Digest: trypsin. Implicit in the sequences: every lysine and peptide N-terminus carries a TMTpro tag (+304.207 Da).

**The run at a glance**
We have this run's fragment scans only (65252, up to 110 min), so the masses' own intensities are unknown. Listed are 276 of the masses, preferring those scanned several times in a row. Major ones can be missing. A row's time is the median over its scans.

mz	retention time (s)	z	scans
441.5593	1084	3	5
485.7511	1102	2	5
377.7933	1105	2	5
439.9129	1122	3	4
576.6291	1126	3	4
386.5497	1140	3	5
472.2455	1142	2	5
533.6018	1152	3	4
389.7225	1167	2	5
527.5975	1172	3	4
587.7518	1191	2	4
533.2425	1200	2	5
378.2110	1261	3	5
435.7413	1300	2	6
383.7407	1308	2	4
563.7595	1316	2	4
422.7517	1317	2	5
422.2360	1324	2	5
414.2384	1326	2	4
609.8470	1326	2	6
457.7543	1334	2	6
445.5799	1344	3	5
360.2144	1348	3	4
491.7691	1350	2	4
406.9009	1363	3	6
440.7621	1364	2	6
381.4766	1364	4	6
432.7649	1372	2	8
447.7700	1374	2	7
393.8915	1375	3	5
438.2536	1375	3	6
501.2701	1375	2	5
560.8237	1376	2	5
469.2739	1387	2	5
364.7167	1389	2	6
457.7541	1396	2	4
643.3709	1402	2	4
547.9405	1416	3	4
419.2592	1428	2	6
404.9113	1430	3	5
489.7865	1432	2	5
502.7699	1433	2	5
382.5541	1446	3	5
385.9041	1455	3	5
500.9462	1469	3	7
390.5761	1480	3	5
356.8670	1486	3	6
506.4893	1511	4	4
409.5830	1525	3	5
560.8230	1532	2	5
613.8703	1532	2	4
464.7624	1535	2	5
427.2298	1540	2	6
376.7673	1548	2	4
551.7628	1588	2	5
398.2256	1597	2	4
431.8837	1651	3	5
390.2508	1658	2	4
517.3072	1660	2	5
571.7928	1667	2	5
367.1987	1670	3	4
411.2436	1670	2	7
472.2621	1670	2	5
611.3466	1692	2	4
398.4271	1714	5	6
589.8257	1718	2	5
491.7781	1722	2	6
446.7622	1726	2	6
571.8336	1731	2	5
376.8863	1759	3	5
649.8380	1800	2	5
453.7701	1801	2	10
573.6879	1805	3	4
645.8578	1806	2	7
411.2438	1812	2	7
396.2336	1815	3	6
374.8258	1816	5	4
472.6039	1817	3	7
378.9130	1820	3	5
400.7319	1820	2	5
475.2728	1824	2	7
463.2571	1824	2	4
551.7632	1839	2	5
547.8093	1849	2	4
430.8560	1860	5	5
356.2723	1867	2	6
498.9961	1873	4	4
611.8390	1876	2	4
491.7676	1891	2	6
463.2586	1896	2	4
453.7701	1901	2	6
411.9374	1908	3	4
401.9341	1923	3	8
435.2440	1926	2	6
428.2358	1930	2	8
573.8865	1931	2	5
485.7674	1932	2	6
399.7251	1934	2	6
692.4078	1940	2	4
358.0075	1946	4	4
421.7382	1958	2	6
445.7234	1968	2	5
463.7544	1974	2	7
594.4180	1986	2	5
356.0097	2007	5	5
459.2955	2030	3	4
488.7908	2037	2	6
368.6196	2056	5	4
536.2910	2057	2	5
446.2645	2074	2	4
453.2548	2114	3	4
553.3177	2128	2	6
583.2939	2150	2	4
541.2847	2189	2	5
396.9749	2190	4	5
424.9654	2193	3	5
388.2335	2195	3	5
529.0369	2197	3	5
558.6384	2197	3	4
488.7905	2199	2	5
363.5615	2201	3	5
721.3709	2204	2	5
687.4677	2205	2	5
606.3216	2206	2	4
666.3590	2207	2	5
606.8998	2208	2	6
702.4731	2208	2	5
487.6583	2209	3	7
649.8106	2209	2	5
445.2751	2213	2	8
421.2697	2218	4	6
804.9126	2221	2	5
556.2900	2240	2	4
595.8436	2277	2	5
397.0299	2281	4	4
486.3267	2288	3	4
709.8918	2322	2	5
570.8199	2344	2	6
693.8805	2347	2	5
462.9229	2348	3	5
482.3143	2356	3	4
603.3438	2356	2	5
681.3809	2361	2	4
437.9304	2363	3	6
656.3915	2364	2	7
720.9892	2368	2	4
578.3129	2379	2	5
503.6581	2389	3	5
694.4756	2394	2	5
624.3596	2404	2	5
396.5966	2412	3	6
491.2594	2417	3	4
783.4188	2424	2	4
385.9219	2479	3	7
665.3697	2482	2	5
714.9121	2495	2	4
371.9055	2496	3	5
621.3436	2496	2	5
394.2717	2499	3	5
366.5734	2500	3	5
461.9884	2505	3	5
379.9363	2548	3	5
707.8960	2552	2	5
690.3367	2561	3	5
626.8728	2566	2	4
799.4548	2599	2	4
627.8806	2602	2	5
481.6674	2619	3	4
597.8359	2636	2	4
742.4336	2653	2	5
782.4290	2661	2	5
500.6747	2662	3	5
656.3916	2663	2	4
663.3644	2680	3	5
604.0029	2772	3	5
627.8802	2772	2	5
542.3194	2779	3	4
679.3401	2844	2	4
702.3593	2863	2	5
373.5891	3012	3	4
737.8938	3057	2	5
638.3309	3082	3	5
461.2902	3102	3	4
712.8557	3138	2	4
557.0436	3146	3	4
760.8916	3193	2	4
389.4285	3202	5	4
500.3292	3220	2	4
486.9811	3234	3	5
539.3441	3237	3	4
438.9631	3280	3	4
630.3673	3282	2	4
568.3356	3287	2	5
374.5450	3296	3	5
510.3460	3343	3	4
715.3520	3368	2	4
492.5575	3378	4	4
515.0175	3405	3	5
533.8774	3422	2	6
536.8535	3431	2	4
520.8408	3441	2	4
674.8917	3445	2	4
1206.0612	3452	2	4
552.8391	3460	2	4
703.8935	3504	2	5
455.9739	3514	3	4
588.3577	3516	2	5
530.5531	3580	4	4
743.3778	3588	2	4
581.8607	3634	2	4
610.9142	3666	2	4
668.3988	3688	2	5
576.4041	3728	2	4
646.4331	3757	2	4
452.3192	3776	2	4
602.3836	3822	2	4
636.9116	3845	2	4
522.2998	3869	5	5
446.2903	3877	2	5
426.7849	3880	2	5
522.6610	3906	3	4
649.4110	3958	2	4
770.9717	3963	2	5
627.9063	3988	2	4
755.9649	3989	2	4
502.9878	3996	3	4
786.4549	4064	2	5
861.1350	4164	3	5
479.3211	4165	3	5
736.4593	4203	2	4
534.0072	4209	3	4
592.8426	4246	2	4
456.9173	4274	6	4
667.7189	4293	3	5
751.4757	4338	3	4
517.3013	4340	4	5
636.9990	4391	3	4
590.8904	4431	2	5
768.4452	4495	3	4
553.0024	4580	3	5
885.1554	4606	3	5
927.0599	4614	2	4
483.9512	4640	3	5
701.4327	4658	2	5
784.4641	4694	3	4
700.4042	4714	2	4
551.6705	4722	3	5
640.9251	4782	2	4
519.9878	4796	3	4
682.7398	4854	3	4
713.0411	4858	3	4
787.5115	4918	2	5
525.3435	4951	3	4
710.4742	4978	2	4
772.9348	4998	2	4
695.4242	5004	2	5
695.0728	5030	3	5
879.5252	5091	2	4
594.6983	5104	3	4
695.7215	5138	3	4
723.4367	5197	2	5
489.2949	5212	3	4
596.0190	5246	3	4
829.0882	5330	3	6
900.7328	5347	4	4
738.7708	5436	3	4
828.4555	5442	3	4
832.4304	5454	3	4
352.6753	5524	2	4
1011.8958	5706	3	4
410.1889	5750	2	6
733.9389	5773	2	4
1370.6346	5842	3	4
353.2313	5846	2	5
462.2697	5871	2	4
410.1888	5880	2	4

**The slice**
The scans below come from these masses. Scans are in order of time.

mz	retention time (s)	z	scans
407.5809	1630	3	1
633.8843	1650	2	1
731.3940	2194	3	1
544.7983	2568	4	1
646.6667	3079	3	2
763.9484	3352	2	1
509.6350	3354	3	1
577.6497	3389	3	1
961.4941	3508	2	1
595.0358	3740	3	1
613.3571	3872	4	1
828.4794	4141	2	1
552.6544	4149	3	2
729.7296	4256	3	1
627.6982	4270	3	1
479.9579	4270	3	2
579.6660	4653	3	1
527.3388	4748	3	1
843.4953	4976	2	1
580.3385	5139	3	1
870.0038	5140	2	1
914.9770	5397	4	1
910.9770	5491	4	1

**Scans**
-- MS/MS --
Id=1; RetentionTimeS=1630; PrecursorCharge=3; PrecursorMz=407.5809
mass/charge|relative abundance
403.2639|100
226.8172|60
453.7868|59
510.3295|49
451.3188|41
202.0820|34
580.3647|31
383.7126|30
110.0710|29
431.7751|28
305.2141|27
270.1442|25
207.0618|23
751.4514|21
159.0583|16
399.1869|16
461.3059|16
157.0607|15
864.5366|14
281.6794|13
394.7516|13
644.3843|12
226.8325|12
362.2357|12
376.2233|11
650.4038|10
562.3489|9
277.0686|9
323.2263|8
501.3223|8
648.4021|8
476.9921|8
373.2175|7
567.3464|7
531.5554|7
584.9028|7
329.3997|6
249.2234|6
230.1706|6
Possible sequences: unassigned

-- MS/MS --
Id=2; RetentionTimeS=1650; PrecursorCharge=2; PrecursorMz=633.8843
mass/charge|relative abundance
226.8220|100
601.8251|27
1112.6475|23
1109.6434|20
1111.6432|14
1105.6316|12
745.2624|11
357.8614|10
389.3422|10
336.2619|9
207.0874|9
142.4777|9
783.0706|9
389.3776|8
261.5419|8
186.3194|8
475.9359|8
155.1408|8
Possible sequences: no confident match

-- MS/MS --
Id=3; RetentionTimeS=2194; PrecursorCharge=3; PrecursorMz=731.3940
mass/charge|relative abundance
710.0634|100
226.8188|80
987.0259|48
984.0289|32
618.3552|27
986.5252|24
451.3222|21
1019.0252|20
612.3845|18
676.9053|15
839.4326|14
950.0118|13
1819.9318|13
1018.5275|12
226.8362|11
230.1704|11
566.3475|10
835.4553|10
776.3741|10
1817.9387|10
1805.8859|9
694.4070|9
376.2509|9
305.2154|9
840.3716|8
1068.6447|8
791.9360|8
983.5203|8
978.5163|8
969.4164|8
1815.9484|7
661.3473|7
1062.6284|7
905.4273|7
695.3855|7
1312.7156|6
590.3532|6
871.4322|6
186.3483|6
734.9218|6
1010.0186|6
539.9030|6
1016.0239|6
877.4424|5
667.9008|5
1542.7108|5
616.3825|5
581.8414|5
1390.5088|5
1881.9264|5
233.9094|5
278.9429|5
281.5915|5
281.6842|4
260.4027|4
Possible sequences:
- AM[Oxidation]SDDEPKQDK | almost certain, 99%
Ion assignments:
305.2154: intact tag
376.2509: b1
451.3222: y1
566.3475: y2
612.3845: y5++
661.3473: b4-CH4SO
667.9008: y6-H2O++
676.9053: y6++
694.4070: y3
710.0634: precursor-CH4SO+++
776.3741: b5-CH4SO
791.9360: y8++
835.4553: y9++
840.3716: b5
871.4322: b10++
969.4164: b6

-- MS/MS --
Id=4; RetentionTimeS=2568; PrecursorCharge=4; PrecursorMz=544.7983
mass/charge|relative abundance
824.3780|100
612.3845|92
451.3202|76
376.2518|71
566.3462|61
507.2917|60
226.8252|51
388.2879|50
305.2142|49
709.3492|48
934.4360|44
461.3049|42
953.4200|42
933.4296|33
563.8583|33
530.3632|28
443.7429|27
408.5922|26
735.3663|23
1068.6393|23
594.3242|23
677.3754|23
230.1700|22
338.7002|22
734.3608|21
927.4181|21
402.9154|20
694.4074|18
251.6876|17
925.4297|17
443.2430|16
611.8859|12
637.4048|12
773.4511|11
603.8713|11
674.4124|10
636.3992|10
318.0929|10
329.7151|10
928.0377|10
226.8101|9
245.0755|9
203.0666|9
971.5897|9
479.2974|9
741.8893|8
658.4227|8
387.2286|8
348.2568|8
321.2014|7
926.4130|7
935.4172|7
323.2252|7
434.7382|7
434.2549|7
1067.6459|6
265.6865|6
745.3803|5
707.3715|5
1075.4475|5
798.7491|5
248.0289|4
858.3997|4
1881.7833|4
Compared with scan 3, the neutral mass is about 16.00 Da lighter. Shared peaks include that scan's b1, y1, y2, y3 and y5++. Moved by the same mass: that scan's b5 to 824.3780, b6 to 953.4200.
Possible sequences:
- AMSDDEPKQDK | almost certain, 99%
Ion assignments:
203.0666: int(SD)
245.0755: int(DE)
305.2142: intact tag
318.0929: int(SDD)
338.7002: y3-H2O++
348.2568: a1
376.2518: b1
408.5922: y5+++
451.3202: y1
479.2974: a2
507.2917: b2
530.3632: int(PK)
563.8583: y4++
566.3462: y2
594.3242: b3
603.8713: y5-NH3++
612.3845: y5++
658.4227: int(PKQ)
677.3754: y3-NH3
694.4074: y3
709.3492: b4
741.8893: b8++
773.4511: int(PKQD)
824.3780: b5
925.4297: a6
935.4172: b6-H2O
953.4200: b6

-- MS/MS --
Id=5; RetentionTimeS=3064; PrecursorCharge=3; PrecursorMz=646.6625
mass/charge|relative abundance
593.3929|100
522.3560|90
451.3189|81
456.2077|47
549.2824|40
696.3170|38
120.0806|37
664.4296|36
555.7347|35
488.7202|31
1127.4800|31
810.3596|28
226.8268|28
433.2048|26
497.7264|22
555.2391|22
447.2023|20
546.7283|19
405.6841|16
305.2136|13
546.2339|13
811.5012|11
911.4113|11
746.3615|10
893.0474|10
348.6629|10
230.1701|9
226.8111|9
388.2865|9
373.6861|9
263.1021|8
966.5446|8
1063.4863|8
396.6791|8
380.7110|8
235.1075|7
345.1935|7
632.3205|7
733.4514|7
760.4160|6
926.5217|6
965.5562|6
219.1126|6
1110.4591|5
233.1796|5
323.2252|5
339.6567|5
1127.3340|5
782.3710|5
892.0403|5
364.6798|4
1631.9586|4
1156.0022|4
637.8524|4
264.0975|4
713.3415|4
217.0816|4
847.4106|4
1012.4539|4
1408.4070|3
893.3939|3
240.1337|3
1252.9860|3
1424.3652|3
Possible sequences:
- EDM[Oxidation]NTTDFAAAK | almost certain, 99%
Ion assignments:
120.0806: Imm-F
217.0816: int(TD)
219.1126: int(FA)
235.1075: int(DF-CO)
263.1021: int(DF)
305.2136: intact tag
451.3189: y1
522.3560: y2
549.2824: b2
593.3929: y3
632.3205: b3-CH4SO
664.4296: y4
696.3170: b3
746.3615: b4-CH4SO
810.3596: b4
811.5012: y5
847.4106: b5-CH4SO
893.3939: b5-H2O
911.4113: b5
926.5217: y6
1012.4539: b6
1063.4863: b7-CH4SO
1110.4591: b7-NH3
1127.4800: b7

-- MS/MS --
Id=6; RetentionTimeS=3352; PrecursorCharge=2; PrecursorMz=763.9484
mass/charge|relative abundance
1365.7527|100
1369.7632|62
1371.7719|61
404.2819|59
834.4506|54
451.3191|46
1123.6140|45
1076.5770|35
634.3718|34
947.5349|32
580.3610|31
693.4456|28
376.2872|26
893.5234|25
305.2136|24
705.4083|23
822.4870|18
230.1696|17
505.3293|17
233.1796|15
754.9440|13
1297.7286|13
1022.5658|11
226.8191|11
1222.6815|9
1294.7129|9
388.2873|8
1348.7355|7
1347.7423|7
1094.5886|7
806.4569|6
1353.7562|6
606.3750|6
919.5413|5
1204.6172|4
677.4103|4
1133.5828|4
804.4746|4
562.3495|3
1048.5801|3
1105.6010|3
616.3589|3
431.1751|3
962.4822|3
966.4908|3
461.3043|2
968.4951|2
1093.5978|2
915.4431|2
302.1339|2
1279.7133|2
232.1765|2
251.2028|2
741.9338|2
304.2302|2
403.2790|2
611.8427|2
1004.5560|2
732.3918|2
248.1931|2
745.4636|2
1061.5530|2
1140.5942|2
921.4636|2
Possible sequences:
- VTEAELEK | almost certain, 99%
Ion assignments:
302.1339: int(TEA)
305.2136: intact tag
376.2872: a1
404.2819: b1
431.1751: int(TEAE)
451.3191: y1
505.3293: b2
562.3495: y2-H2O
580.3610: y2
606.3750: a3
616.3589: b3-H2O
634.3718: b3
677.4103: a4
693.4456: y3
705.4083: b4
754.9440: precursor-H2O++
804.4746: y4-H2O
806.4569: a5
822.4870: y4
834.4506: b5
893.5234: y5
919.5413: a6
947.5349: b6
1004.5560: y6-H2O
1022.5658: y6
1048.5801: a7
1076.5770: b7
1105.6010: y7-H2O
1123.6140: y7

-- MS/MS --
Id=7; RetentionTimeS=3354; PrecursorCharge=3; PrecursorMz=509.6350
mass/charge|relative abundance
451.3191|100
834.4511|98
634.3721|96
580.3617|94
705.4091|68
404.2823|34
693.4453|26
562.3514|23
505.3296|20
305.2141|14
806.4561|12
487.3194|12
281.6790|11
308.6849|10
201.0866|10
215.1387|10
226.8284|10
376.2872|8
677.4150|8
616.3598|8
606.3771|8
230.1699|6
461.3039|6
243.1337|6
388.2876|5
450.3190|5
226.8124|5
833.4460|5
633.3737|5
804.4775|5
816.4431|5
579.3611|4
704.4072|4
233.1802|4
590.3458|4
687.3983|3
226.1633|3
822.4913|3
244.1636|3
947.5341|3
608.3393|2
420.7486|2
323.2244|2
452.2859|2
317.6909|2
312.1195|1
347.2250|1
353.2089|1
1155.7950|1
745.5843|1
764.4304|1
Same neutral mass as scan 6, in a different charge state and at about the same time. The peaks in common include scan 6's b3, b4, b5, b6, y1, y2, y3 and y4.
Possible sequences:
- VTEAELEK | almost certain, 99%
Ion assignments:
201.0866: int(EA)
215.1387: int(EL-CO)
226.1633: y1++
243.1337: int(EL)
281.6790: y2-H2O++
305.2141: intact tag
347.2250: y3++
376.2872: a1
404.2823: b1
451.3191: y1
487.3194: b2-H2O
505.3296: b2
562.3514: y2-H2O
580.3617: y2
606.3771: a3
616.3598: b3-H2O
634.3721: b3
677.4150: a4
687.3983: b4-H2O
693.4453: y3
705.4091: b4
804.4775: y4-H2O
806.4561: a5
816.4431: b5-H2O
822.4913: y4
834.4511: b5
947.5341: b6

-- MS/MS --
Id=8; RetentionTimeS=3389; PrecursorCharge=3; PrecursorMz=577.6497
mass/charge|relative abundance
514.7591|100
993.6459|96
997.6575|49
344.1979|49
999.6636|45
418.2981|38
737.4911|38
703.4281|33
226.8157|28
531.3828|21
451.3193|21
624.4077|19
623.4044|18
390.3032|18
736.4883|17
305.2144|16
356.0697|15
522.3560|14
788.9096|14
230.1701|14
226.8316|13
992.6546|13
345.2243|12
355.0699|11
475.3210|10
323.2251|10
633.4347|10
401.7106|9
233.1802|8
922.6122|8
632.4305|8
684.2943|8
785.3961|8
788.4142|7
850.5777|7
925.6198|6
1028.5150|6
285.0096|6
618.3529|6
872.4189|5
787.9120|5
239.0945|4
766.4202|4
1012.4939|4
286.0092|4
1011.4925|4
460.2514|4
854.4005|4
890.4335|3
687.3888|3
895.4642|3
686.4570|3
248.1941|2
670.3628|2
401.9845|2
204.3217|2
Possible sequences:
- GILDPEDARDAVR | almost certain, 98%
Ion assignments:
305.2144: intact tag
344.1979: y6++
345.2243: y3
401.7106: y7++
460.2514: y4
475.3210: b2
514.7591: y9++
670.3628: y6-NH3
684.2943: int(PEDARD)
687.3888: y6
703.4281: b4
785.3961: y7-NH3
1011.4925: y9-NH3
1012.4939: y9-NH3 M+1
1028.5150: y9

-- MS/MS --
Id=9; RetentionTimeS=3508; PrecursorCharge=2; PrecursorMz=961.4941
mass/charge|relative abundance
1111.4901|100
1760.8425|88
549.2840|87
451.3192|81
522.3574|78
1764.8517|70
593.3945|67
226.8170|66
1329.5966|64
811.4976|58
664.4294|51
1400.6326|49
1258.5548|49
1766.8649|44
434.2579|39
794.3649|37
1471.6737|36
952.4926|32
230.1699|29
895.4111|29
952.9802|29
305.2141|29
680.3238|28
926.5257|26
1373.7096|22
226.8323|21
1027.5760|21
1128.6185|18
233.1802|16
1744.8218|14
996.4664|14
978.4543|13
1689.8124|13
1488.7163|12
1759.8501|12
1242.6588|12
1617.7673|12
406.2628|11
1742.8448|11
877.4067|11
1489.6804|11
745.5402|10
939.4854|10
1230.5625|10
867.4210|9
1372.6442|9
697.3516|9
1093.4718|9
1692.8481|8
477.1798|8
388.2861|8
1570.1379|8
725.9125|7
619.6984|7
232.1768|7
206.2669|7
Compared with scan 5, this peptide measures about 15.99 Da lighter. Shared peaks include scan 5's b2, y1, y2, y3, y4, y5 and y6. Shifted by that mass: that scan's b3 to 680.3238, b4 to 794.3649, b5 to 895.4111, b6 to 996.4664, b7 to 1111.4901.
Possible sequences:
- EDMNTTDFAAAK | almost certain, 99%
Ion assignments:
305.2141: intact tag
406.2628: a1
434.2579: b1
451.3192: y1
522.3574: y2
549.2840: b2
593.3945: y3
664.4294: y4
680.3238: b3
794.3649: b4
811.4976: y5
867.4210: a5
877.4067: b5-H2O
895.4111: b5
926.5257: y6
952.4926: precursor-H2O++
952.9802: precursor-NH3++
978.4543: b6-H2O
996.4664: b6
1027.5760: y7
1093.4718: b7-H2O
1111.4901: b7
1128.6185: y8
1230.5625: a8
1242.6588: y9
1258.5548: b8
1329.5966: b9
1372.6442: a10
1373.7096: y10
1400.6326: b10
1471.6737: b11
1488.7163: y11

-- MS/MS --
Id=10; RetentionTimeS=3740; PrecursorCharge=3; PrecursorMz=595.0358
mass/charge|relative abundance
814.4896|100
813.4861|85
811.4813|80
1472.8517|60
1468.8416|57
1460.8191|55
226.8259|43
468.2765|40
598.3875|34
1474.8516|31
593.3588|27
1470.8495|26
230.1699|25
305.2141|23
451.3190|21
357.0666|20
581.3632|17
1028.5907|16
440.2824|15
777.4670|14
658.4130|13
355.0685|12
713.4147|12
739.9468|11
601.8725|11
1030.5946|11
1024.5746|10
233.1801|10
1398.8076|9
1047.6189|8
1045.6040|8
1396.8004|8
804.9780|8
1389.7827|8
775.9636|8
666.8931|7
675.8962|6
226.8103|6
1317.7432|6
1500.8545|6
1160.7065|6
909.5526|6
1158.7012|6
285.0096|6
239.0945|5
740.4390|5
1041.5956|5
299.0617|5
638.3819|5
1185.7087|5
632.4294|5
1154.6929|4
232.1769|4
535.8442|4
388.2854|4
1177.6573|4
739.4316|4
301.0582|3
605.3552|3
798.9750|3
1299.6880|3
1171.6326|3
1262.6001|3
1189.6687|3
Possible sequences:
- YLGKDFK | almost certain, 99%
Ion assignments:
305.2141: intact tag
440.2824: a1
451.3190: y1
468.2765: b1
535.8442: b4++
581.3632: b2
593.3588: b5++
598.3875: y2
601.8725: y5++
638.3819: b3
658.4130: y6++
666.8931: b6++
713.4147: y3
1185.7087: b5

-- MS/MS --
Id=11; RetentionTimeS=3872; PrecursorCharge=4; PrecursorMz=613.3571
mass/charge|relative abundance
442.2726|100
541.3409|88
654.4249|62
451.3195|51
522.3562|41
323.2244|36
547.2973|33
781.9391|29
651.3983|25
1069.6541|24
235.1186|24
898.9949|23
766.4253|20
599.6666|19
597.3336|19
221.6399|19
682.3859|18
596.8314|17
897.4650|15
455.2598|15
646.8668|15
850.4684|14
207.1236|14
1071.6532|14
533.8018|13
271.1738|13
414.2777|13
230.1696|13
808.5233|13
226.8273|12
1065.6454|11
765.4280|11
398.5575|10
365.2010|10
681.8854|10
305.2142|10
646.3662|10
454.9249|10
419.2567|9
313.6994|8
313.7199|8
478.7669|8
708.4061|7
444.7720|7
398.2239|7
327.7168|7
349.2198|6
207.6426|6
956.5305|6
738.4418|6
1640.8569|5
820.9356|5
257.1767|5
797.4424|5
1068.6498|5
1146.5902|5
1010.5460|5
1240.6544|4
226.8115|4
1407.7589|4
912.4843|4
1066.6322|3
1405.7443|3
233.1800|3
Possible sequences: unidentified

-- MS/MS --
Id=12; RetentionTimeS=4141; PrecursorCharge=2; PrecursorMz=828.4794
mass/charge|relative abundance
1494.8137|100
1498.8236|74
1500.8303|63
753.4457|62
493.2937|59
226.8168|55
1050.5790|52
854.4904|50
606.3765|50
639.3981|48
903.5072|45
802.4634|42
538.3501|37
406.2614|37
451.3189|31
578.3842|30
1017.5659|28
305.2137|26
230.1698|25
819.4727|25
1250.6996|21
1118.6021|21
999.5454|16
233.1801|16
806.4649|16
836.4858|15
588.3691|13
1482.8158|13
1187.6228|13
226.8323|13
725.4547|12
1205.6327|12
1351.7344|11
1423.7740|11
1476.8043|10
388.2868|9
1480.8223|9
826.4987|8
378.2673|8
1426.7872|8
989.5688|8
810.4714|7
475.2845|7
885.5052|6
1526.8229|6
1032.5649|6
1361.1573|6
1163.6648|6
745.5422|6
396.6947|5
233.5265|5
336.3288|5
Possible sequences:
- TSIFTYTSK | almost certain, 99%
Ion assignments:
305.2137: intact tag
378.2673: a1
406.2614: b1
451.3189: y1
475.2845: b2-H2O
493.2937: b2
538.3501: y2
578.3842: a3
588.3691: b3-H2O
606.3765: b3
639.3981: y3
725.4547: a4
753.4457: b4
802.4634: y4
819.4727: precursor-H2O++
826.4987: a5
836.4858: b5-H2O
854.4904: b5
885.5052: y5-H2O
903.5072: y5
999.5454: b6-H2O
1017.5659: b6
1032.5649: y6-H2O
1050.5790: y6
1118.6021: b7
1163.6648: y7
1187.6228: b8-H2O
1205.6327: b8
1250.6996: y8

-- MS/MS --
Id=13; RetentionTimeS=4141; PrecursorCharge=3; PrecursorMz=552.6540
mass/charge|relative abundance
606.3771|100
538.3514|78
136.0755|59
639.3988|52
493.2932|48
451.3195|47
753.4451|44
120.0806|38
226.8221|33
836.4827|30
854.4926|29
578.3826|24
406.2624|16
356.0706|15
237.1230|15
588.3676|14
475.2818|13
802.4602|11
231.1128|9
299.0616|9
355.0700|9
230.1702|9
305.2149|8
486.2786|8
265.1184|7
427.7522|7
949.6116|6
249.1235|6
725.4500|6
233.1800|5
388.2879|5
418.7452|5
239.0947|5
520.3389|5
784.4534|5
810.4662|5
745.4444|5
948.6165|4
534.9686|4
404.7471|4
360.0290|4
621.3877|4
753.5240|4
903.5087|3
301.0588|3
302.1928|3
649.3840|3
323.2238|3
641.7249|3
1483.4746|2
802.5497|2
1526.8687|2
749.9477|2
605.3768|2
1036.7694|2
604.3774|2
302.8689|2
Same neutral mass as scan 12, at another charge and at about the same time. Recurring here: scan 12's b3, b4, b5, y1, y2, y3, y4 and y5.
Possible sequences:
- TSIFTYTSK | almost certain, 99%
Ion assignments:
120.0806: Imm-F
136.0755: Imm-Y
231.1128: int(FT-H2O)
237.1230: int(TY-CO)
249.1235: int(FT)
265.1184: int(TY)
305.2149: intact tag
406.2624: b1
451.3195: y1
475.2818: b2-H2O
493.2932: b2
520.3389: y2-H2O
538.3514: y2
578.3826: a3
588.3676: b3-H2O
606.3771: b3
621.3877: y3-H2O
639.3988: y3
725.4500: a4
753.4451: b4
784.4534: y4-H2O
802.4602: y4
836.4827: b5-H2O
854.4926: b5
903.5087: y5

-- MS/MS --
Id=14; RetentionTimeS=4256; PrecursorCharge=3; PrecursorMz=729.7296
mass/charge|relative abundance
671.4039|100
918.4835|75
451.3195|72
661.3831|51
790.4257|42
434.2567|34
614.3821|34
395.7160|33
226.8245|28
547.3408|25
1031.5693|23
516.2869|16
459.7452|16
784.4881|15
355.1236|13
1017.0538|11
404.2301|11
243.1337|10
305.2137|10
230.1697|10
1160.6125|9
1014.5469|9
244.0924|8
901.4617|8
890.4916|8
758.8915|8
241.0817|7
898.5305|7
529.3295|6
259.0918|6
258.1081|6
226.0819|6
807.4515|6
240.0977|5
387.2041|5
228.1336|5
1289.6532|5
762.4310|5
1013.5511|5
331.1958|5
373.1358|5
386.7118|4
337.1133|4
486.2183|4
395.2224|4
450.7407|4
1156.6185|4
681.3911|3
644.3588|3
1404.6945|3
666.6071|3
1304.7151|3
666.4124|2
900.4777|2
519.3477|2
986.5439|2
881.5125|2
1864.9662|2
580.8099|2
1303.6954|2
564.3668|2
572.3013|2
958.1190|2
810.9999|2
Possible sequences:
- ELNEQLEENLGYK | almost certain, 99%
Ion assignments:
226.0819: int(NE-H2O)
228.1336: int(LN)
240.0977: int(EQ-H2O)
241.0817: int(EE-H2O)
243.1337: int(LE)
244.0924: int(NE)
258.1081: int(EQ)
259.0918: int(EE)
305.2137: intact tag
355.1236: int(EEN-H2O)
373.1358: int(EEN)
434.2567: b1
451.3195: y1
486.2183: int(LEEN)
519.3477: a2
529.3295: b2-H2O
547.3408: b2
614.3821: y2
644.3588: b3-NH3
661.3831: b3
671.4039: y3
762.4310: a4
784.4881: y4
790.4257: b4
881.5125: y5-NH3
890.4916: a5
898.5305: y5
900.4777: b5-H2O
901.4617: b5-NH3
918.4835: b5
1013.5511: b6-H2O
1014.5469: b6-NH3
1031.5693: b6
1156.6185: y7
1160.6125: b7
1289.6532: b8

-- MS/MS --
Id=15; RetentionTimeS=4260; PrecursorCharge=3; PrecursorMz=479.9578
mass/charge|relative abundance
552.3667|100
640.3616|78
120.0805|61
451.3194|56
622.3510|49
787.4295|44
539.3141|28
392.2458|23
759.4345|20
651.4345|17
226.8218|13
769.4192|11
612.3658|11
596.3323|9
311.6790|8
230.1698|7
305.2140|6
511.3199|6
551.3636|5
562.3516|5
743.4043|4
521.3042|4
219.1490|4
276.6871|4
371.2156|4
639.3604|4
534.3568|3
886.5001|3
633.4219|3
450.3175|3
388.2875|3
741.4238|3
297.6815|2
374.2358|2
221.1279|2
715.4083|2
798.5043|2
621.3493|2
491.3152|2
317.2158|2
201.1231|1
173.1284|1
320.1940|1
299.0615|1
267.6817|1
Possible sequences:
- SFTFVTK | almost certain, 99%
Ion assignments:
120.0805: Imm-F
173.1284: int(VT-CO)
201.1231: int(VT)
267.6817: y2-H2O++
276.6871: y2++
305.2140: intact tag
317.2158: y3-H2O++
392.2458: b1
451.3194: y1
511.3199: a2
521.3042: b2-H2O
534.3568: y2-H2O
539.3141: b2
552.3667: y2
612.3658: a3
622.3510: b3-H2O
633.4219: y3-H2O
640.3616: b3
651.4345: y3
759.4345: a4
769.4192: b4-H2O
787.4295: b4
798.5043: y4
886.5001: b5

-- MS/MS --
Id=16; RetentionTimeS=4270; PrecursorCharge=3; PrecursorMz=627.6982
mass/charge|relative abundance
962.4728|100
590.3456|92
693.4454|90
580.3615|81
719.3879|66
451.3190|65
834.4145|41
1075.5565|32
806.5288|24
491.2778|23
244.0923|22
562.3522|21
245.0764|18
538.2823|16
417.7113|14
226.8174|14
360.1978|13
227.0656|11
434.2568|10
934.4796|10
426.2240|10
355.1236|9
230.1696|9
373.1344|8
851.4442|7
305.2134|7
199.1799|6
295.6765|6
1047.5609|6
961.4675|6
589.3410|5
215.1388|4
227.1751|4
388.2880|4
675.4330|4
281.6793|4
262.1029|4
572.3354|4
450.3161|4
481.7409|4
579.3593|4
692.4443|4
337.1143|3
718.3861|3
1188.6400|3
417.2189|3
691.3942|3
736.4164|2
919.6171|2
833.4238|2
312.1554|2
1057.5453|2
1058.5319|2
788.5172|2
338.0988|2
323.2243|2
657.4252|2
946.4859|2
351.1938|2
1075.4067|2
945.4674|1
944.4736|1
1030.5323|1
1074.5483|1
Possible sequences:
- EGVEDQLILEK | almost certain, 99%
Ion assignments:
199.1799: int(LI-CO)
227.0656: int(ED-H2O)
227.1751: int(LI)
244.0923: int(DQ)
245.0764: int(ED)
281.6793: y2-H2O++
305.2134: intact tag
355.1236: int(EDQ-H2O)
373.1344: int(EDQ)
434.2568: b1
451.3190: y1
491.2778: b2
562.3522: a3
572.3354: b3-H2O
580.3615: y2
590.3456: b3
675.4330: y3-H2O
691.3942: a4
693.4454: y3
719.3879: b4
788.5172: y4-H2O
806.5288: y4
834.4145: b5
919.6171: y5
934.4796: a6
962.4728: b6
1047.5609: a7
1057.5453: b7-H2O
1058.5319: b7-NH3
1075.5565: b7
1188.6400: b8

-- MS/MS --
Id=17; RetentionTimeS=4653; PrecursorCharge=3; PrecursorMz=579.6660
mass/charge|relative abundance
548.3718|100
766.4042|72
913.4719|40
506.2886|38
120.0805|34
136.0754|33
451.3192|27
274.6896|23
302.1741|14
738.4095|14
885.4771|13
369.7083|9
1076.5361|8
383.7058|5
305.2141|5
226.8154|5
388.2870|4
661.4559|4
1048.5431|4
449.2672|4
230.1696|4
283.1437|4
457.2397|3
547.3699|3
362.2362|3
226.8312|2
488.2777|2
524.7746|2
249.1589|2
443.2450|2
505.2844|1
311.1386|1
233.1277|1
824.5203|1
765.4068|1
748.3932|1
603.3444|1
Possible sequences:
- GSGPYFYLPK | almost certain, 99%
Ion assignments:
120.0805: Imm-F
136.0754: Imm-Y
274.6896: y2++
283.1437: int(YF-CO)
305.2141: intact tag
311.1386: int(YF)
362.2362: b1
449.2672: b2
451.3192: y1
488.2777: b3-H2O
506.2886: b3
548.3718: y2
603.3444: b4
661.4559: y3
738.4095: a5
748.3932: b5-H2O
766.4042: b5
824.5203: y4
885.4771: a6
913.4719: b6
1048.5431: a7
1076.5361: b7

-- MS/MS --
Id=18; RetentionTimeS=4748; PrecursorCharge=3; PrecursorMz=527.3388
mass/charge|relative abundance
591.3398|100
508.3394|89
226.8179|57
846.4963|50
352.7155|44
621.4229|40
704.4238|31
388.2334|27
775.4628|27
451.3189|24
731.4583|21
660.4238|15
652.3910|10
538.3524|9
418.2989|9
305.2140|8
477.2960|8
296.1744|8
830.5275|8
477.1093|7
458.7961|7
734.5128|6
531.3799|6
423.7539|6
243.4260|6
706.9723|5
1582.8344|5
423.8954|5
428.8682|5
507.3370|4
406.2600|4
Possible sequences:
- TANIAAIIGK | almost certain, 99%
Ion assignments:
305.2140: intact tag
406.2600: b1
451.3189: y1
477.2960: b2
508.3394: y2
591.3398: b3
621.4229: y3
704.4238: b4
734.5128: y4
775.4628: b5
846.4963: b6

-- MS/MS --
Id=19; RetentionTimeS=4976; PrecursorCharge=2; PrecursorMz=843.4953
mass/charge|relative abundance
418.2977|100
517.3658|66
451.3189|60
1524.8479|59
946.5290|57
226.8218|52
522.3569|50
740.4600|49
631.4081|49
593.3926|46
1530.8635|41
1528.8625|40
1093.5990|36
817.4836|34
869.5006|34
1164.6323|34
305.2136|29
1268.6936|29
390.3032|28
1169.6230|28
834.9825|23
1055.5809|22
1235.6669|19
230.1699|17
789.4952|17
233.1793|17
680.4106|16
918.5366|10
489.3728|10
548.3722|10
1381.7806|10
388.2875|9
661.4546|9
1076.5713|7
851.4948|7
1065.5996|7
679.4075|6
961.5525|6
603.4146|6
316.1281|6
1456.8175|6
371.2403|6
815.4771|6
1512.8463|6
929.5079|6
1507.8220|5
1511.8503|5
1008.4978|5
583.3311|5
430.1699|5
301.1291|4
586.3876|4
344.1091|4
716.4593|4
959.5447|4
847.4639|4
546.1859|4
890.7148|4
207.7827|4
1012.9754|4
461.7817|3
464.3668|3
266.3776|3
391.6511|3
Possible sequences:
- LVNWEFAAK | almost certain, 99%
Ion assignments:
301.1291: int(NW)
305.2136: intact tag
316.1281: int(WE)
390.3032: a1
418.2977: b1
430.1699: int(NWE)
451.3189: y1
489.3728: a2
517.3658: b2
522.3569: y2
593.3926: y3
603.4146: a3
631.4081: b3
740.4600: y4
789.4952: a4
817.4836: b4
834.9825: precursor-NH3++
851.4948: y5-H2O
869.5006: y5
918.5366: a5
929.5079: b5-NH3
946.5290: b5
1055.5809: y6
1065.5996: a6
1076.5713: b6-NH3
1093.5990: b6
1164.6323: b7
1169.6230: y7
1235.6669: b8
1268.6936: y8

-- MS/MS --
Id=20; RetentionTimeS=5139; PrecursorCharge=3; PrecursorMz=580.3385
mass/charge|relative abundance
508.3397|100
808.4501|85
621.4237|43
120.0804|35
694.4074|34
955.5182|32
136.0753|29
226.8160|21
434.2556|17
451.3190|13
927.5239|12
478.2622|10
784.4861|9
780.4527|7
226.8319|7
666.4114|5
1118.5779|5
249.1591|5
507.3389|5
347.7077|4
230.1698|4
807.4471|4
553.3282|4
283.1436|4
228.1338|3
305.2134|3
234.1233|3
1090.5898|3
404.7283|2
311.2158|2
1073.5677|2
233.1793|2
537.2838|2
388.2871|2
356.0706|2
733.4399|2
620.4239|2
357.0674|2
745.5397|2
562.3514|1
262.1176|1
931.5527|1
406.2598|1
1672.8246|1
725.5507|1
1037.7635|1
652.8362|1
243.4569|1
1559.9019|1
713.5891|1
Possible sequences:
- EFINFYIGK | almost certain, 99%
Ion assignments:
120.0804: Imm-F
136.0753: Imm-Y
228.1338: int(IN)
234.1233: int(NF-CO)
262.1176: int(NF)
305.2134: intact tag
311.2158: y3++
406.2598: a1
434.2556: b1
451.3190: y1
508.3397: y2
553.3282: a2
621.4237: y3
666.4114: a3
694.4074: b3
780.4527: a4
784.4861: y4
808.4501: b4
927.5239: a5
931.5527: y5
955.5182: b5
1090.5898: a6
1118.5779: b6

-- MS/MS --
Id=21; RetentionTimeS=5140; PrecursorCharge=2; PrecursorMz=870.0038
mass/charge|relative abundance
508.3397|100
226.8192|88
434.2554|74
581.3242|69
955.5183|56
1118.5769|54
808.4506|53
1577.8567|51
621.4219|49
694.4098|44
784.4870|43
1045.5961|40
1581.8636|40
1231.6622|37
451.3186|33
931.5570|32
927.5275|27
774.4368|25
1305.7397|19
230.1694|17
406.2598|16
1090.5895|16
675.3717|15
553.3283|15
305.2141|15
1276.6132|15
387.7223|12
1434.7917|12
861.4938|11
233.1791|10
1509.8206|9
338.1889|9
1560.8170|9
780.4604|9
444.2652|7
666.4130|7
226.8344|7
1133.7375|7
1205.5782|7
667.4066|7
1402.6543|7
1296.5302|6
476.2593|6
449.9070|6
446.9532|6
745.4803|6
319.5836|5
Same neutral mass as scan 20, at another charge and at about the same time. Shared peaks include that scan's b4, b5, b6, y1, y2, y3, y4 and y5.
Possible sequences:
- EFINFYIGK | almost certain, 99%
Ion assignments:
305.2141: intact tag
406.2598: a1
434.2554: b1
451.3186: y1
508.3397: y2
553.3283: a2
581.3242: b2
621.4219: y3
666.4130: a3
694.4098: b3
780.4604: a4
784.4870: y4
808.4506: b4
861.4938: precursor-NH3++
927.5275: a5
931.5570: y5
955.5183: b5
1045.5961: y6
1090.5895: a6
1118.5769: b6
1231.6622: b7
1305.7397: y8

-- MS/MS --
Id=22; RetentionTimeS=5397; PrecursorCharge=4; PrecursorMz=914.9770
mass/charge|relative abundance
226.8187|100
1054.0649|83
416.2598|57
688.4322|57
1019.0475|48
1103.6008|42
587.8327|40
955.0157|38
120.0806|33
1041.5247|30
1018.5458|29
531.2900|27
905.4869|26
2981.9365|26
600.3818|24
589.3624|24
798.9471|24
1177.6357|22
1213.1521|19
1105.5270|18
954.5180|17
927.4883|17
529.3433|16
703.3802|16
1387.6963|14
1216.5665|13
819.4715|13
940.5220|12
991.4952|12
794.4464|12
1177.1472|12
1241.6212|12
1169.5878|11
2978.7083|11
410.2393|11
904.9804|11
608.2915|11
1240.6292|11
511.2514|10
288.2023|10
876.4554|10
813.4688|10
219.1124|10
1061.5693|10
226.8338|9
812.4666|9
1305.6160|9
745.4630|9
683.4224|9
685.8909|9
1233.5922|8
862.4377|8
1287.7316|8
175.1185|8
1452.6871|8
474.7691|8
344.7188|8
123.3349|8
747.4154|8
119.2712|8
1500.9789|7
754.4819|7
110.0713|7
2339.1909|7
Possible sequences:
- GLNVMQNLLTAHPDVQAVFAQNDEM[Oxidation]ALGALR | almost certain, 99%
Ion assignments:
110.0713: Imm-H
120.0806: Imm-F
175.1185: y1
219.1124: int(FA)
288.2023: y2
416.2598: y4
511.2514: int(PDVQA)
529.3433: y5
589.3624: b3
600.3818: y6
608.2915: y11-H2O++
683.4224: y7-CH4SO
688.4322: b4
747.4154: y7
798.9471: b12++
819.4715: b5
876.4554: y8
904.9804: b14++
927.4883: y9-CH4SO
954.5180: b15++
955.0157: b15++ M+1
991.4952: y9
1018.5458: b16++
1019.0475: b16++ M+1
1041.5247: y10-CH4SO
1054.0649: b17++
1061.5693: b7
1103.6008: b18++
1105.5270: y10
1169.5878: y11-CH4SO
1177.1472: b19++
1216.5665: y11-NH3
1233.5922: y11
1240.6292: y12-CH4SO
1287.7316: b9
1387.6963: y13-CH4SO

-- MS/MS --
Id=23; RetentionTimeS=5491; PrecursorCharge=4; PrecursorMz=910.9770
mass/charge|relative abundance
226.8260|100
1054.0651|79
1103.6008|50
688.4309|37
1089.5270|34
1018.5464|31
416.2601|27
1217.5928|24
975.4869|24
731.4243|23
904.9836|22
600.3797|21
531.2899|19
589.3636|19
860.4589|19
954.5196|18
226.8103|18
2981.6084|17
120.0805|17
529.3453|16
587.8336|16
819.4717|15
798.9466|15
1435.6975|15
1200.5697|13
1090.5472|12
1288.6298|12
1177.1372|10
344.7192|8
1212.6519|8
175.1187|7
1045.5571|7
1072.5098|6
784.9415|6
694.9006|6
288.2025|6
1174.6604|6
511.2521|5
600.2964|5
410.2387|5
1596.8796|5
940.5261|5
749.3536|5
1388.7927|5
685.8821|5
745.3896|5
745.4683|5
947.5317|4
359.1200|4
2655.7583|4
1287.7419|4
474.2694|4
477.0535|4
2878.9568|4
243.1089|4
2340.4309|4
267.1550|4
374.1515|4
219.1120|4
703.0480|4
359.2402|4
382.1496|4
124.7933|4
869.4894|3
Relative to scan 22, this peptide measures about 16.00 Da lighter. The peaks in common include that scan's b17++, b18++, b19++, y1, y2, y4, y5 and y6. Shifted by that mass: scan 22's y7 to 731.4243, y8 to 860.4589, y9 to 975.4869, y10 to 1089.5270, y11 to 1217.5928.
Possible sequences:
- GLNVMQNLLTAHPDVQAVFAQNDEMALGALR | almost certain, 99%
Ion assignments:
120.0805: Imm-F
175.1187: y1
219.1120: int(FA)
243.1089: int(QN)
288.2025: y2
359.1200: int(NDE)
359.2402: y3
374.1515: int(MQN)
416.2601: y4
511.2521: int(PDVQA)
529.3453: y5
589.3636: b3
600.2964: y11-H2O++
600.3797: y6
688.4309: b4
731.4243: y7
798.9466: b12++
819.4717: b5
860.4589: y8
904.9836: b14++
947.5317: b6
954.5196: b15++
975.4869: y9
1018.5464: b16++
1045.5571: b17-NH3++
1054.0651: b17++
1072.5098: y10-NH3
1089.5270: y10
1103.6008: b18++
1174.6604: b8
1177.1372: b19++
1200.5697: y11-NH3
1212.6519: b20++
1217.5928: y11
1287.7419: b9
1288.6298: y12
1388.7927: b10
1435.6975: y13
1596.8796: b12

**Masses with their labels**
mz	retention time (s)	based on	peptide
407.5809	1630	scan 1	unlabelled
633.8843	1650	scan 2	unlabelled
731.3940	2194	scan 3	AM[Oxidation]SDDEPKQDK
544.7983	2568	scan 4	AMSDDEPKQDK
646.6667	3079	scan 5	EDM[Oxidation]NTTDFAAAK
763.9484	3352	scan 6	VTEAELEK
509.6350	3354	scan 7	VTEAELEK
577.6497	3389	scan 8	GILDPEDARDAVR
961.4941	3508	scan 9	EDMNTTDFAAAK
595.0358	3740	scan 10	YLGKDFK
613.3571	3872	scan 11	unlabelled
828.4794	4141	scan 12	TSIFTYTSK
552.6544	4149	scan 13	TSIFTYTSK
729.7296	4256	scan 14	ELNEQLEENLGYK
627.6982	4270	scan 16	EGVEDQLILEK
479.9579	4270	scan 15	SFTFVTK
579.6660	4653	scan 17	GSGPYFYLPK
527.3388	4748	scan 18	TANIAAIIGK
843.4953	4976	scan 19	LVNWEFAAK
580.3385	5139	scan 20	EFINFYIGK
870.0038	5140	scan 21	EFINFYIGK
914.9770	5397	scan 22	GLNVMQNLLTAHPDVQAVFAQNDEM[Oxidation]ALGALR
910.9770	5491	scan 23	GLNVMQNLLTAHPDVQAVFAQNDEMALGALR